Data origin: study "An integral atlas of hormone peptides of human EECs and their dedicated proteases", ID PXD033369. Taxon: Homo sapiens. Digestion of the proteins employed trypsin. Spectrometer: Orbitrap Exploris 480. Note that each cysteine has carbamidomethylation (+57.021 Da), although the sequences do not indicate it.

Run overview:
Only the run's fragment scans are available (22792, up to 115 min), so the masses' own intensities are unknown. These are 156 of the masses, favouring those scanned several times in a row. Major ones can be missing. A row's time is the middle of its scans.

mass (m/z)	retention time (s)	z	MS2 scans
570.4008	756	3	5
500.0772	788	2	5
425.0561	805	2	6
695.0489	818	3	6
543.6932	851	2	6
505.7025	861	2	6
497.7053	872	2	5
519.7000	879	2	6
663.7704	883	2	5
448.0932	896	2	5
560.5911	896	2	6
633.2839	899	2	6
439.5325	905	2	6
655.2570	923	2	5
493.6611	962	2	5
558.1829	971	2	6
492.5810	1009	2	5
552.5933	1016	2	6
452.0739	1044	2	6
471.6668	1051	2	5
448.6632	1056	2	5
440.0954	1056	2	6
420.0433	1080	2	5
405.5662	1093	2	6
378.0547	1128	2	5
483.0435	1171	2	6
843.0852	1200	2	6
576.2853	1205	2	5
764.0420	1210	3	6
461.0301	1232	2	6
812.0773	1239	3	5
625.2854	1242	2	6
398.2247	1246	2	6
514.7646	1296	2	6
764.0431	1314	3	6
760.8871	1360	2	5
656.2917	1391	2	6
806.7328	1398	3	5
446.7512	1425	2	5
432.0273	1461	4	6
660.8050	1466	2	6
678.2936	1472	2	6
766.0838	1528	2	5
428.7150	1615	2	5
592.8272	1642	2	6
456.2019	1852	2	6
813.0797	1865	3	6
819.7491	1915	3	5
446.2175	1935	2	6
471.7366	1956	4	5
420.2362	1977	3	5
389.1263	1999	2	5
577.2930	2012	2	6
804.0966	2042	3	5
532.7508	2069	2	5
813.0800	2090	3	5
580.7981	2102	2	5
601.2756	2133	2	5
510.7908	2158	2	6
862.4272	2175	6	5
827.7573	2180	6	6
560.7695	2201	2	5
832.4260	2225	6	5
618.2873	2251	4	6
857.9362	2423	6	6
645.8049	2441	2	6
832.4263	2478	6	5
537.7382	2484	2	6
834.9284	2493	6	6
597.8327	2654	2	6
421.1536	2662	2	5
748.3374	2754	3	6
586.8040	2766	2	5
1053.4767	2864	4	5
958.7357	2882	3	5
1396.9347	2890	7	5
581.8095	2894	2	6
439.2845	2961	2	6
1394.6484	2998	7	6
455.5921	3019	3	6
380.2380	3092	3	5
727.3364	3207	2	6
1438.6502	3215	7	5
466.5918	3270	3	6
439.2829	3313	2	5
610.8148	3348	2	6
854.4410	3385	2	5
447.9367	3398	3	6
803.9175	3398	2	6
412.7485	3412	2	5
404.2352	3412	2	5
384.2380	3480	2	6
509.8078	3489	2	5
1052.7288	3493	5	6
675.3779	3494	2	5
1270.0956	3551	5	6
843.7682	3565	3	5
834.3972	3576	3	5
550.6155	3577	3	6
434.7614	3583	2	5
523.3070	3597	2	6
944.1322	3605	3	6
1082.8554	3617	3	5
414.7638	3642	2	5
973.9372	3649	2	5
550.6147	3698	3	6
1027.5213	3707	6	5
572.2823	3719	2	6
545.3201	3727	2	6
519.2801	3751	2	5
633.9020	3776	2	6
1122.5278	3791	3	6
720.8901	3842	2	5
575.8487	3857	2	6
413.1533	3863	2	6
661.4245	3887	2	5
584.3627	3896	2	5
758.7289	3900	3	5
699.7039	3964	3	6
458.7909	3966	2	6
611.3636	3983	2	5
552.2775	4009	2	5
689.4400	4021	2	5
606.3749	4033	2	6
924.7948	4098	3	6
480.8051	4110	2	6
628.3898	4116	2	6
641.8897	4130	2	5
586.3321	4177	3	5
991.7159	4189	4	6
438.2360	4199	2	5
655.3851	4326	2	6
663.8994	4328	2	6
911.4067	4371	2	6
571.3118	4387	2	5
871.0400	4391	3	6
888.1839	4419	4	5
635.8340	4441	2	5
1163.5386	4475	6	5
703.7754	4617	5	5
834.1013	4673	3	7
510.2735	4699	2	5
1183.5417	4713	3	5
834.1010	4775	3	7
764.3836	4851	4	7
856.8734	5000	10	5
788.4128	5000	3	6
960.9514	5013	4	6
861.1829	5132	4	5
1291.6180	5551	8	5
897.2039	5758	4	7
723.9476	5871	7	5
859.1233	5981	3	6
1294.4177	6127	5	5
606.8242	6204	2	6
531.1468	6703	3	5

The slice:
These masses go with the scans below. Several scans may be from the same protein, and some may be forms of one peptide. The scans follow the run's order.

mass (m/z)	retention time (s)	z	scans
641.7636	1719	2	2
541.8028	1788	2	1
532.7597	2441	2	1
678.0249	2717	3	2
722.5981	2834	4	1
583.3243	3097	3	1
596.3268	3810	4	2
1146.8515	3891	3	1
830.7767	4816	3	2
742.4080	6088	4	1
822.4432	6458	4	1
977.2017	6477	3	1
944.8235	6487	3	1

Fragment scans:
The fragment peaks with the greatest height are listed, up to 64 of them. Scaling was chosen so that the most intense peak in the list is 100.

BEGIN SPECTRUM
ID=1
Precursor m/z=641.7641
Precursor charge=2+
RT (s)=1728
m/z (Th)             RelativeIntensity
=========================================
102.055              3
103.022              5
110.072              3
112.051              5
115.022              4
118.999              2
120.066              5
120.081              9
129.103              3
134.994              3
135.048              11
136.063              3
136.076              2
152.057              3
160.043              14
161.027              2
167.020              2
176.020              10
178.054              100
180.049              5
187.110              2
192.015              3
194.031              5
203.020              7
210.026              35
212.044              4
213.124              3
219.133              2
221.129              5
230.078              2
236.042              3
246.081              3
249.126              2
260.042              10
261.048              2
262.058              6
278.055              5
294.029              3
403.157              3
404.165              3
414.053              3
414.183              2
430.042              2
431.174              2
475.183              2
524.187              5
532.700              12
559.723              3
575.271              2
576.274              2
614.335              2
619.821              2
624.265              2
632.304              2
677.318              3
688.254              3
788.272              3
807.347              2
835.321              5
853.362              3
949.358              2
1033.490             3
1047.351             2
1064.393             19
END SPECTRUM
Peaks accounted for: 120.066: y1 +T, 219.133: y2 +V, 414.183: b3 +FEH, 688.254: b5 +CN, 835.321: b6 +F, 949.358: b7 +N, 475.183: b7(2+), 1064.393: b8 +D, 532.700: b8(2+), 102.055: y1-H2O, 431.174: y4-NH3, 559.723: y9-NH3(2+), 524.187: b8-NH3(2+), 249.126: a2, 110.072: immonium H, 120.081: immonium F
Top candidate: FEHCNFNDVT
Est. probability: 99%

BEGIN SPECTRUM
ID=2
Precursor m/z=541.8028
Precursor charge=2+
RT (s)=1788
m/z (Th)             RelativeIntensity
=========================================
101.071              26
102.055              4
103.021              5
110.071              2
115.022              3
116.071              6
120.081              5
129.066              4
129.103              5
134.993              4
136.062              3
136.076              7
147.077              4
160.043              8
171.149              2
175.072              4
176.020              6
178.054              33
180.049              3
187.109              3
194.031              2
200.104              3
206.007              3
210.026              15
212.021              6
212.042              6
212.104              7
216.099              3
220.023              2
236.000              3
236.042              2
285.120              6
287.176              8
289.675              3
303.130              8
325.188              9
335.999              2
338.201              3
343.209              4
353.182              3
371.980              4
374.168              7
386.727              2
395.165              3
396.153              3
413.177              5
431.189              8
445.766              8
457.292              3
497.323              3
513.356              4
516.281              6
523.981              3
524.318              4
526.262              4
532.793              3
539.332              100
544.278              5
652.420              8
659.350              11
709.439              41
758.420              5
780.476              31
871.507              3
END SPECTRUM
Peaks accounted for: 116.071: y1 +P, 187.109: y2 +A, 343.209: y3 +R, 539.332: y5 +PV, 652.420: y6 +I, 709.439: y7 +G, 780.476: y8 +A, 175.072: b2 +SS, 303.130: b3 +Q, 374.168: b4 +A, 431.189: b5 +G, 544.278: b6 +I, 285.120: b3-H2O, 413.177: b5-H2O, 526.262: b6-H2O, 147.077: a2, 516.281: a6, 532.793: precursor-H2O(2+), 129.066: internal AG, 200.104: internal QA, 216.099: internal SQ, 101.071: immonium Q
Top candidate: SSQAGIPVRAP
Est. probability: 99%

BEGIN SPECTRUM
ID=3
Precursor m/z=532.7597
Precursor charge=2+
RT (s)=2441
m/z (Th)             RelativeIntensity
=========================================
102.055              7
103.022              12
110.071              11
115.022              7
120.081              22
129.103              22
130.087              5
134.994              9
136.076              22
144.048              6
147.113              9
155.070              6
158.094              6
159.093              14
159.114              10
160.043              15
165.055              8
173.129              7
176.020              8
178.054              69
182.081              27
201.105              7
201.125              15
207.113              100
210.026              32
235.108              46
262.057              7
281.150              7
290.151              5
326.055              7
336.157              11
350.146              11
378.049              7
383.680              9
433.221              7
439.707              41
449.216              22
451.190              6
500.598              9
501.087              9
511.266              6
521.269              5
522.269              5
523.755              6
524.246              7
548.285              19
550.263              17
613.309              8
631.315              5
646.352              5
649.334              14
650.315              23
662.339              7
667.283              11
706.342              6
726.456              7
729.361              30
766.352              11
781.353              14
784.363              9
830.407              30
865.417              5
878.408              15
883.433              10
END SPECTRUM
Peaks accounted for: 182.081: y1 +Y, 281.150: y2 +V, 729.361: y6, 830.407: y7 +T, 235.108: b2 +SF, 336.157: b3 +T, 784.363: b7, 883.433: b8 +V, 667.283: b6-H2O, 766.352: b7-H2O, 383.680: b7-H2O(2+), 865.417: b8-H2O, 207.113: a2, 523.755: precursor-H2O(2+), 524.246: precursor-NH3(2+), 350.146: internal PDH, 449.216: internal PDHV, 548.285: internal PDHVV, 110.071: immonium H, 120.081: immonium F, 136.076: immonium Y
Top candidate: SFTPDHVVY
Est. probability: 90%

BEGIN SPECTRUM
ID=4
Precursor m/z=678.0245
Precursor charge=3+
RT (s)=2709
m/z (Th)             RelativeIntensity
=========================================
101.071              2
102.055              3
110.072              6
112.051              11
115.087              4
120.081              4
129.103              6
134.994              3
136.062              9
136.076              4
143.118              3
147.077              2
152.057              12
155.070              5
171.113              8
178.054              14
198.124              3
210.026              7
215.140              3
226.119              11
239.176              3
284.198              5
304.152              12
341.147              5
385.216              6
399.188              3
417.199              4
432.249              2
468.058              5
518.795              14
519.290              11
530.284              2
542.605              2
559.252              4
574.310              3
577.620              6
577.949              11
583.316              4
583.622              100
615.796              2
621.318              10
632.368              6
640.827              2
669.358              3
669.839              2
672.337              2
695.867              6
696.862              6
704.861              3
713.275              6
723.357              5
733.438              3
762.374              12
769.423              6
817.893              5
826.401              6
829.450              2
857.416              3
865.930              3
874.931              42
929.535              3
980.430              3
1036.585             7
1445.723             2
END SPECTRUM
Peaks accounted for: 304.152: y3 +PTS, 432.249: y4 +K, 632.368: y6 +LS, 769.423: y7 +H, 385.216: y7(2+), 1036.585: y10 +PGL, 518.795: y10(2+), 583.316: y11(2+) +E, 640.827: y12(2+) +D, 704.861: y13(2+) +Q, 762.374: y14(2+) +D, 826.401: y15(2+) +Q, 874.931: y16(2+) +P, 583.622: y16(3+), 621.318: y17(3+) +L, 171.113: b2 +LG, 284.198: b3 +L, 574.310: y11-H2O(2+), 817.893: y15-NH3(2+), 865.930: y16-H2O(2+), 143.118: a2, 341.147: internal PQD, 713.275: internal PQDQDE, 101.071: immonium Q, 102.055: immonium E, 110.072: immonium H
Top candidate: LGLPQDQDEPGLHLSKPTS
Est. probability: 99%

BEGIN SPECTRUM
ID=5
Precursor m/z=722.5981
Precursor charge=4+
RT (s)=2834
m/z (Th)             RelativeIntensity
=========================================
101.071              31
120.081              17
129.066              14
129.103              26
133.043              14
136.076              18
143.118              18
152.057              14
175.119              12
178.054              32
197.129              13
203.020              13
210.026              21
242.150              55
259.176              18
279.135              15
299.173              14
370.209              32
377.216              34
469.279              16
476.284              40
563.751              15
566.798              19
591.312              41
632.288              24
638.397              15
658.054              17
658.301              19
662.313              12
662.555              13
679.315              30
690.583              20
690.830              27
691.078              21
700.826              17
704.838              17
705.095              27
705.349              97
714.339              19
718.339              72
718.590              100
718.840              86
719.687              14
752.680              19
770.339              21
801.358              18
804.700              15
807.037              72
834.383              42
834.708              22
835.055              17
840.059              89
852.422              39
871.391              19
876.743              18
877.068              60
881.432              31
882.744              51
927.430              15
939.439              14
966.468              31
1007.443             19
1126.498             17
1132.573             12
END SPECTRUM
Peaks accounted for: 175.119: y1 +R, 377.216: y3 +TT, 476.284: y4 +V, 591.312: y5 +D, 705.349: y6 +N, 852.422: y7 +F, 966.468: y8 +N, 1126.498: y9 +C, 563.751: y9(2+), 632.288: y10(2+) +H, 770.339: y12(2+) +FE, 834.383: y13(2+) +K, 927.430: y14(2+) +W, 1007.443: y15(2+) +C, 752.680: y17(3+) +NK, 807.037: y18(3+) +Y, 840.059: y19(3+) +V, 882.744: y20(3+) +Q, 690.583: y21(4+) +L, 939.439: y22(3+) +G, 704.838: y22(4+), 129.066: b2 +AG, 242.150: b3 +L, 370.209: b4 +Q, 469.279: b5 +V, 881.432: b14(2+), 679.315: b16(3+) +CN, 804.700: b19(3+) +FND, 871.391: b21(3+) +VT, 101.071: a2, 718.339: precursor-NH3(4+), 299.173: internal GLQ, 120.081: immonium F, 133.043: immonium C(cam), 136.076: immonium Y, 690.830: y21(4+) isotope, 691.078: y21(4+) 2nd isotope, 705.095: y22(4+) isotope, 718.590: precursor-NH3(4+) isotope, 718.840: precursor-NH3(4+) 2nd isotope
Top candidate: AGLQVYNKCWKFEHCNFNDVTTR
Est. probability: 99%

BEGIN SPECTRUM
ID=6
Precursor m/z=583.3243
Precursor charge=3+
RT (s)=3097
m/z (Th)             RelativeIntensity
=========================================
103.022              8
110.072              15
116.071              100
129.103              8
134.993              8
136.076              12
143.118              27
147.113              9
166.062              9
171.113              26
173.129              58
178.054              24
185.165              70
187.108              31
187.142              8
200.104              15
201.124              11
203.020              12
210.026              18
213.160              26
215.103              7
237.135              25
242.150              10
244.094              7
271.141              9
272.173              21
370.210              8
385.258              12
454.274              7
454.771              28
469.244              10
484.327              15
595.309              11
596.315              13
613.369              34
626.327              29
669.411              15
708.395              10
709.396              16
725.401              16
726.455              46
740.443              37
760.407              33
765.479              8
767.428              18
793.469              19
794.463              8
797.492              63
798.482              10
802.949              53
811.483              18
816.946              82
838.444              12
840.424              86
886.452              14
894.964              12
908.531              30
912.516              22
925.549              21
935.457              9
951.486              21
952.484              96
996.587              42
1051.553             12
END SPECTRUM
Peaks accounted for: 116.071: y1 +P, 669.411: y6, 740.443: y7 +A, 811.483: y8 +A, 908.531: y9 +P, 454.771: y9(2+), 767.428: y15(2+), 215.103: b2 +DV, 626.327: b6, 725.401: b7 +V, 840.424: b8 +D, 469.244: b9(2+) +P, 760.407: b15(2+), 816.946: b16(2+) +L, 794.463: y8-NH3, 187.108: a2
Top candidate: DVSRPAVDPAANRLGLP
Est. probability: 99%

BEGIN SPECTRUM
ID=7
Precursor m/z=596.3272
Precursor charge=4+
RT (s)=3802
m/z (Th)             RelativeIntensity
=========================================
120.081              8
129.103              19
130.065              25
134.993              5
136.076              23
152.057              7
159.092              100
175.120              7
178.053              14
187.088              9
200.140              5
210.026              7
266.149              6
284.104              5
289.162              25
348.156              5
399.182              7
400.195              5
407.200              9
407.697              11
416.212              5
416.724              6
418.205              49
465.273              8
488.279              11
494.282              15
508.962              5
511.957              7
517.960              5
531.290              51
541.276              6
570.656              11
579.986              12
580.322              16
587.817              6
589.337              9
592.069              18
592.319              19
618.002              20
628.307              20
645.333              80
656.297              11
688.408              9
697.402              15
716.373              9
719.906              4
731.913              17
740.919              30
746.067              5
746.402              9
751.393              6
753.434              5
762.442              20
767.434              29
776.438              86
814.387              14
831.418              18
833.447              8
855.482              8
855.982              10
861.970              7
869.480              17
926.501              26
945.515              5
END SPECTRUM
Peaks accounted for: 175.120: y1 +R, 289.162: y2 +N, 418.205: y3 +E, 531.290: y4 +L, 266.149: y4(2+), 645.333: y5 +N, 831.418: y6 +W, 416.212: y6(2+), 348.156: b3 +(ac)-AAY, 589.337: b5 +KL, 688.408: b6 +V, 697.402: b12(2+), 465.273: b12(3+), 740.919: b13(2+) +S, 494.282: b13(3+), 776.438: b14(2+) +A, 517.960: b14(3+), 869.480: b15(2+) +W, 579.986: b15(3+), 926.501: b16(2+) +N, 618.002: b16(3+), 400.195: y3-H2O, 628.307: y5-NH3, 814.387: y6-NH3, 407.200: y6-H2O(2+), 407.697: y6-NH3(2+), 731.913: b13-H2O(2+), 767.434: b14-H2O(2+), 592.069: precursor-NH3(4+), 136.076: immonium Y, 159.092: immonium W, 580.322: b15(3+) isotope, 592.319: precursor-NH3(4+) isotope
Top candidate: (ac)-AAYKLVLIRHGESAWNLENR
Est. probability: 99%

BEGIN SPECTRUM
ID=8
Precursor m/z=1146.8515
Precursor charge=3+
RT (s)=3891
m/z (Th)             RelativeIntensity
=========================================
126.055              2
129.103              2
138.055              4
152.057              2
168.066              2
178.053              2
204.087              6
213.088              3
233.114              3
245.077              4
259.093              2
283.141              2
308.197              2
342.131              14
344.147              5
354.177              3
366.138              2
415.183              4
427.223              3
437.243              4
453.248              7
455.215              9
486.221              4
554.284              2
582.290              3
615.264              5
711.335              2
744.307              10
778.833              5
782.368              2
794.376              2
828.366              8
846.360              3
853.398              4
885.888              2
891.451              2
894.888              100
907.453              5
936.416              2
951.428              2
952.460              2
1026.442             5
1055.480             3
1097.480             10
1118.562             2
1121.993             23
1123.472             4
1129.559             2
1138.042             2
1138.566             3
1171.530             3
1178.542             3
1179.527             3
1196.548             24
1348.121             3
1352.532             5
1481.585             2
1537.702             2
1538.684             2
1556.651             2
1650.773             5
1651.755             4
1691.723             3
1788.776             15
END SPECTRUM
Peaks accounted for: 233.114: y2 +VD, 936.416: y8, 1352.532: y12, 1481.585: y13 +E, 1691.723: y15 +PL, 846.360: y15(2+), 1788.776: y16 +P, 894.888: y16(2+), 951.428: y17(2+) +I, 1121.993: y20(2+) +PDE, 1171.530: y21(2+) +V, 1348.121: y25(2+), 245.077: b2 +DE, 344.147: b3 +V, 415.183: b4 +A, 486.221: b5 +A, 615.264: b6 +E, 744.307: b7 +E, 1026.442: b10 +PNA, 1097.480: b11 +A, 1196.548: b12 +V, 1650.773: b16, 885.888: y16-H2O(2+), 1178.542: b12-H2O, 1179.527: b12-NH3, 213.088: internal PD, 259.093: internal EE, 283.141: internal PNA, 308.197: internal IPP, 342.131: internal PDE, 354.177: internal PNAA, 437.243: internal EIPP, 453.248: internal PNAAV, 455.215: internal PDEI
Top candidate: DEVAAEEPNAAVPDEIPPLEGDEDASRMEEVD
Est. probability: 99%

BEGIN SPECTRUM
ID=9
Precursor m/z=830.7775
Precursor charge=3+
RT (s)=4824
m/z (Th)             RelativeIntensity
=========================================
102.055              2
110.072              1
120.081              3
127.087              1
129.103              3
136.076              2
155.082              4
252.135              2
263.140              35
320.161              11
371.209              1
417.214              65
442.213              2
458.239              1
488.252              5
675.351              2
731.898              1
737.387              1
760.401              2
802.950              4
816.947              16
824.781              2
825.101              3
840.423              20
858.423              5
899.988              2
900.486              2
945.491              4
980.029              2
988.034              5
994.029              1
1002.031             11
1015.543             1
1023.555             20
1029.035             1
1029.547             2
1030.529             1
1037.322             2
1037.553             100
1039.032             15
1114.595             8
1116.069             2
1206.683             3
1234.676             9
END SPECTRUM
Relative to scan 6, the neutral mass is about 742.36 Da heavier. Shared peaks include scan 6's b8, b15(2+) and b16(2+). Moved by the same mass: scan 6's y1 to 858.423 (y8 here).
Peaks accounted for: 263.140: y2 +PF, 320.161: y3 +G, 417.214: y4 +P, 488.252: y5 +A, 858.423: y8 +PCL, 458.239: b4, 840.423: b8, 675.351: b13(2+), 731.898: b14(2+) +L, 760.401: b15(2+) +G, 816.947: b16(2+) +L, 945.491: b18(2+) +PC, 1002.031: b19(2+) +L, 1037.553: b20(2+) +A, 1114.595: b22(2+) +PG, 1029.035: b20-NH3(2+), 825.101: precursor-NH3(3+), 127.087: internal PG-CO, 155.082: internal PG, 252.135: internal PGP, 442.213: internal PCLA, 120.081: immonium F
Top candidate: DVSRPAVDPAANRLGLPCLAPGPF
Est. probability: 90%

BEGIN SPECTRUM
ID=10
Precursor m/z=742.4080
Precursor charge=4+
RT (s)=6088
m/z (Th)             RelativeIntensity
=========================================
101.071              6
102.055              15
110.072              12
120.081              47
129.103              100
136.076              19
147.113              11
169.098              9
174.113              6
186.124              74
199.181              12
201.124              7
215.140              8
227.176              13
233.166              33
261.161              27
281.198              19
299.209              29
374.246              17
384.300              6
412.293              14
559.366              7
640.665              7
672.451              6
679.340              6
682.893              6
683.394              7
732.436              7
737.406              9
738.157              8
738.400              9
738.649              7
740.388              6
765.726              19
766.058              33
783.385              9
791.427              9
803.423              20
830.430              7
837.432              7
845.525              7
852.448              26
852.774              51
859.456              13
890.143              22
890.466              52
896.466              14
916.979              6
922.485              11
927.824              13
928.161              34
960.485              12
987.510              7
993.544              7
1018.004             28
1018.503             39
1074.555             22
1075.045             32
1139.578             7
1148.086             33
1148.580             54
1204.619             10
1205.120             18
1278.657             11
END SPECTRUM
Peaks accounted for: 147.113: y1 +K, 740.388: y6, 682.893: y11(2+), 859.456: y14(2+) +HTD, 916.979: y15(2+) +D, 960.485: y16(2+) +S, 640.665: y16(3+), 1018.004: y17(2+) +D, 1074.555: y18(2+) +I, 1148.086: y19(2+) +F, 765.726: y19(3+), 1204.619: y20(2+) +I, 803.423: y20(3+), 852.448: y21(3+) +F, 890.143: y22(3+) +L, 927.824: y23(3+) +I, 186.124: b2 +GK, 299.209: b3 +I, 412.293: b4 +L, 559.366: b5 +F, 672.451: b6 +I, 129.103: y1-H2O, 1139.578: y19-NH3(2+), 169.098: b2-NH3, 281.198: b3-H2O, 384.300: a4, 738.157: precursor-NH3(4+), 199.181: internal IL-CO, 227.176: internal IL, 233.166: internal LF-CO, 261.161: internal LF, 374.246: internal ILF, 101.071: immonium Q, 102.055: immonium E, 110.072: immonium H, 120.081: immonium F, 683.394: y11(2+) isotope, 766.058: y19(3+) isotope, 928.161: y23(3+) isotope, 1018.503: y17(2+) isotope, 1148.580: y19(2+) isotope, 1205.120: y20(2+) isotope
Top candidate: GKILFIFIDSDHTDNQRILEFFGLK
Est. probability: 99%

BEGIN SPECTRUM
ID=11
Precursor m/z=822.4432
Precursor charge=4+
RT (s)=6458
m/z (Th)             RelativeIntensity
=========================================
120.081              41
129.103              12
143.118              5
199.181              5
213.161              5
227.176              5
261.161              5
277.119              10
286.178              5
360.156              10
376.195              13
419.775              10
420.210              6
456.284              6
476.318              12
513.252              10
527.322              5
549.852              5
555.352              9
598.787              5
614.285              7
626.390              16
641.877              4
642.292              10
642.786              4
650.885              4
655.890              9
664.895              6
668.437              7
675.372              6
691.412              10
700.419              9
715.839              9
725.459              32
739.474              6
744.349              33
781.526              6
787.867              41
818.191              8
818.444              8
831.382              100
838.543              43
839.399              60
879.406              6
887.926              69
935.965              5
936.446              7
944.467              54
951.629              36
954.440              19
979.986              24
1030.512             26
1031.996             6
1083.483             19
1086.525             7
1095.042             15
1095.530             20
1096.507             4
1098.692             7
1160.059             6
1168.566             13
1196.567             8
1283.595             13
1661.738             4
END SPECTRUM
Peaks accounted for: 376.195: y3 +SNR, 513.252: y4 +H, 420.210: y7(2+) +PQT, 954.440: y8 +D, 1083.483: y9 +E, 1196.567: y10 +L, 598.787: y10(2+), 1283.595: y11 +S, 715.839: y12(2+) +F, 744.349: y13(2+) +G, 787.867: y14(2+) +S, 831.382: y15(2+) +S, 887.926: y16(2+) +L, 944.467: y17(2+) +L, 979.986: y18(2+) +A, 1030.512: y19(2+) +T, 1095.042: y20(2+) +E, 1168.566: y21(2+) +F, 527.322: b5, 626.390: b6 +V, 725.459: b7 +V, 838.543: b8 +L, 419.775: b8(2+), 951.629: b9 +L, 476.318: b9(2+), 1098.692: b10 +F, 549.852: b10(2+), 664.895: b12(2+) +ET, 700.419: b13(2+) +A, 879.406: y16-NH3(2+), 1086.525: y20-NH3(2+), 1160.059: y21-NH3(2+), 655.890: b12-H2O(2+), 691.412: b13-H2O(2+), 143.118: a2, 818.191: precursor-NH3(4+), 199.181: internal LL-CO, 213.161: internal LV, 227.176: internal LL, 261.161: internal LF, 277.119: internal FE, 286.178: internal TAL, 456.284: internal VKDL, 120.081: immonium F, 818.444: precursor-NH3(4+) isotope
Top candidate: AVKDLVVLLFETALLSSGFSLEDPQTHSNR
Est. probability: 99%

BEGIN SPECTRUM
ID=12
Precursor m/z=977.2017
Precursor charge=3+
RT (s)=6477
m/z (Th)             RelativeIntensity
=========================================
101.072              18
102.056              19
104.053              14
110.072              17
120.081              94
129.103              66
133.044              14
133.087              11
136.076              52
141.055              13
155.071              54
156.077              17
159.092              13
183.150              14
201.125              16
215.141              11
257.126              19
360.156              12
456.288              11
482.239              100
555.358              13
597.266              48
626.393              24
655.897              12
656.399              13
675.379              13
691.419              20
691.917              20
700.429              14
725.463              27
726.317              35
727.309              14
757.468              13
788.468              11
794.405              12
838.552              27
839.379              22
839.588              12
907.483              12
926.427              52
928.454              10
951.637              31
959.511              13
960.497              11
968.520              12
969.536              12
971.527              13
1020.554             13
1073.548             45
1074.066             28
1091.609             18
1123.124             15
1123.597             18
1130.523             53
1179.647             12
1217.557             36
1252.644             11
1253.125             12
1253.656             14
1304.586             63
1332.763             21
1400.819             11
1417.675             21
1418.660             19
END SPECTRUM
Relative to scan 11, the neutral mass is about 357.16 Da lighter. Shared peaks include scan 11's b6, b7, b8, b9 and b13(2+). Moved by the same mass: scan 11's y8 to 597.266 (y5 here), y9 to 726.317 (y6 here), y11 to 926.427 (y8 here).
Peaks accounted for: 156.077: y1 +H, 257.126: y2 +T, 482.239: y4 +PQ, 597.266: y5 +D, 726.317: y6 +E, 926.427: y8 +SL, 1130.523: y10 +GF, 1217.557: y11 +S, 1304.586: y12 +S, 1417.675: y13 +L, 626.393: b6, 725.463: b7 +V, 838.552: b8 +L, 951.637: b9 +L, 700.429: b13(2+), 655.897: b12-H2O(2+), 691.419: b13-H2O(2+), 691.917: b13-NH3(2+), 971.527: precursor-NH3(3+), 201.125: internal LS, 456.288: internal VKDL, 101.072: immonium Q, 102.056: immonium E, 110.072: immonium H, 120.081: immonium F, 656.399: b12-H2O(2+) isotope
Top candidate: AVKDLVVLLFETALLSSGFSLEDPQTH
Est. probability: 99%

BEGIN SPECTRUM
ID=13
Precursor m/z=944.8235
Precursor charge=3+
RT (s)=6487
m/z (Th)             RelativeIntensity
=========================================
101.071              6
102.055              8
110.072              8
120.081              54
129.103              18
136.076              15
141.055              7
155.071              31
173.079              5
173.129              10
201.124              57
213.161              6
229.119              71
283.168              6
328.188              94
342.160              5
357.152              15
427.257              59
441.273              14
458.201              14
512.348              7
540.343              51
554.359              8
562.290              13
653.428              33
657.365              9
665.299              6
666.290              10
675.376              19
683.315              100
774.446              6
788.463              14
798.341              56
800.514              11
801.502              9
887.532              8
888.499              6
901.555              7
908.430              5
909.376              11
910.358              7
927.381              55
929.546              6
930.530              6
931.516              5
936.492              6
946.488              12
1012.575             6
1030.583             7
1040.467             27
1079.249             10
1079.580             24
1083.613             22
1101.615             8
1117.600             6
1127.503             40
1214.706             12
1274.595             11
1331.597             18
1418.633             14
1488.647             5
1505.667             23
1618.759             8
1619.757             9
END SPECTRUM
Peaks accounted for: 357.152: y3 +HSN, 458.201: y4 +T, 683.315: y6 +PQ, 342.160: y6(2+), 798.341: y7 +D, 927.381: y8 +E, 1040.467: y9 +L, 1127.503: y10 +S, 1331.597: y12 +GF, 666.290: y12(2+), 1418.633: y13 +S, 1505.667: y14 +S, 1618.759: y15 +L, 229.119: b2 +DL, 328.188: b3 +V, 427.257: b4 +V, 540.343: b5 +L, 653.428: b6 +L, 929.546: b8 +FE, 1030.583: b9 +T, 1101.615: b10 +A, 1214.706: b11 +L, 665.299: y6-H2O, 909.376: y8-H2O, 910.358: y8-NH3, 1488.647: y14-NH3, 1012.575: b9-H2O, 1083.613: b10-H2O, 201.124: a2, 512.348: a5, 213.161: internal LV, 101.071: immonium Q, 102.055: immonium E, 110.072: immonium H, 120.081: immonium F, 1619.757: y15 isotope
Top candidate: DLVVLLFETALLSSGFSLEDPQTHSN
Est. probability: 99%

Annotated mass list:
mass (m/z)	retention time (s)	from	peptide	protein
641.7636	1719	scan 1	FEHCNFNDVT	CD59
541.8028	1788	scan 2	SSQAGIPVRAP	NPW
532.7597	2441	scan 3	SFTPDHVVY	CAVIN1
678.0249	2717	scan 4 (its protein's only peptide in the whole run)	LGLPQDQDEPGLHLSKPTS	SARG (rests on one peptide)
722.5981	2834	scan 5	AGLQVYNKCWKFEHCNFNDVTTR	CD59
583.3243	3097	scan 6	DVSRPAVDPAANRLGLP	NPW
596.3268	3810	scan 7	(ac)-AAYKLVLIRHGESAWNLENR	PGAM1
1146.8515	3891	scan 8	DEVAAEEPNAAVPDEIPPLEGDEDASRMEEVD	HSP90AB1
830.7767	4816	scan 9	DVSRPAVDPAANRLGLPCLAPGPF	NPW
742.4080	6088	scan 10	GKILFIFIDSDHTDNQRILEFFGLK	P4HB
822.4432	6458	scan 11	AVKDLVVLLFETALLSSGFSLEDPQTHSNR	HSP90AB1
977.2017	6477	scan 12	AVKDLVVLLFETALLSSGFSLEDPQTH	HSP90AB1 (or a close relative)
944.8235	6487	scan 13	DLVVLLFETALLSSGFSLEDPQTHSN	HSP90AB1 (or a close relative)

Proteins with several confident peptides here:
- Scans 1 and 5: 2 peptides of CD59 glycoprotein (CD59, P13987). These scans cover residues 56-78 of its 128 residues.
- Scans 2, 6 and 9: 3 peptides of Neuropeptide W (NPW, Q8N729). These scans cover residues 105-115 and 142-165 of its 165 residues.
- Scans 8, 11, 12 and 13: 4 peptides of Heat shock protein HSP 90-beta (HSP90AB1, P08238). These scans cover residues 650-679 and 693-724 of its 724 residues. 2 of the peptides could also come from a close relative.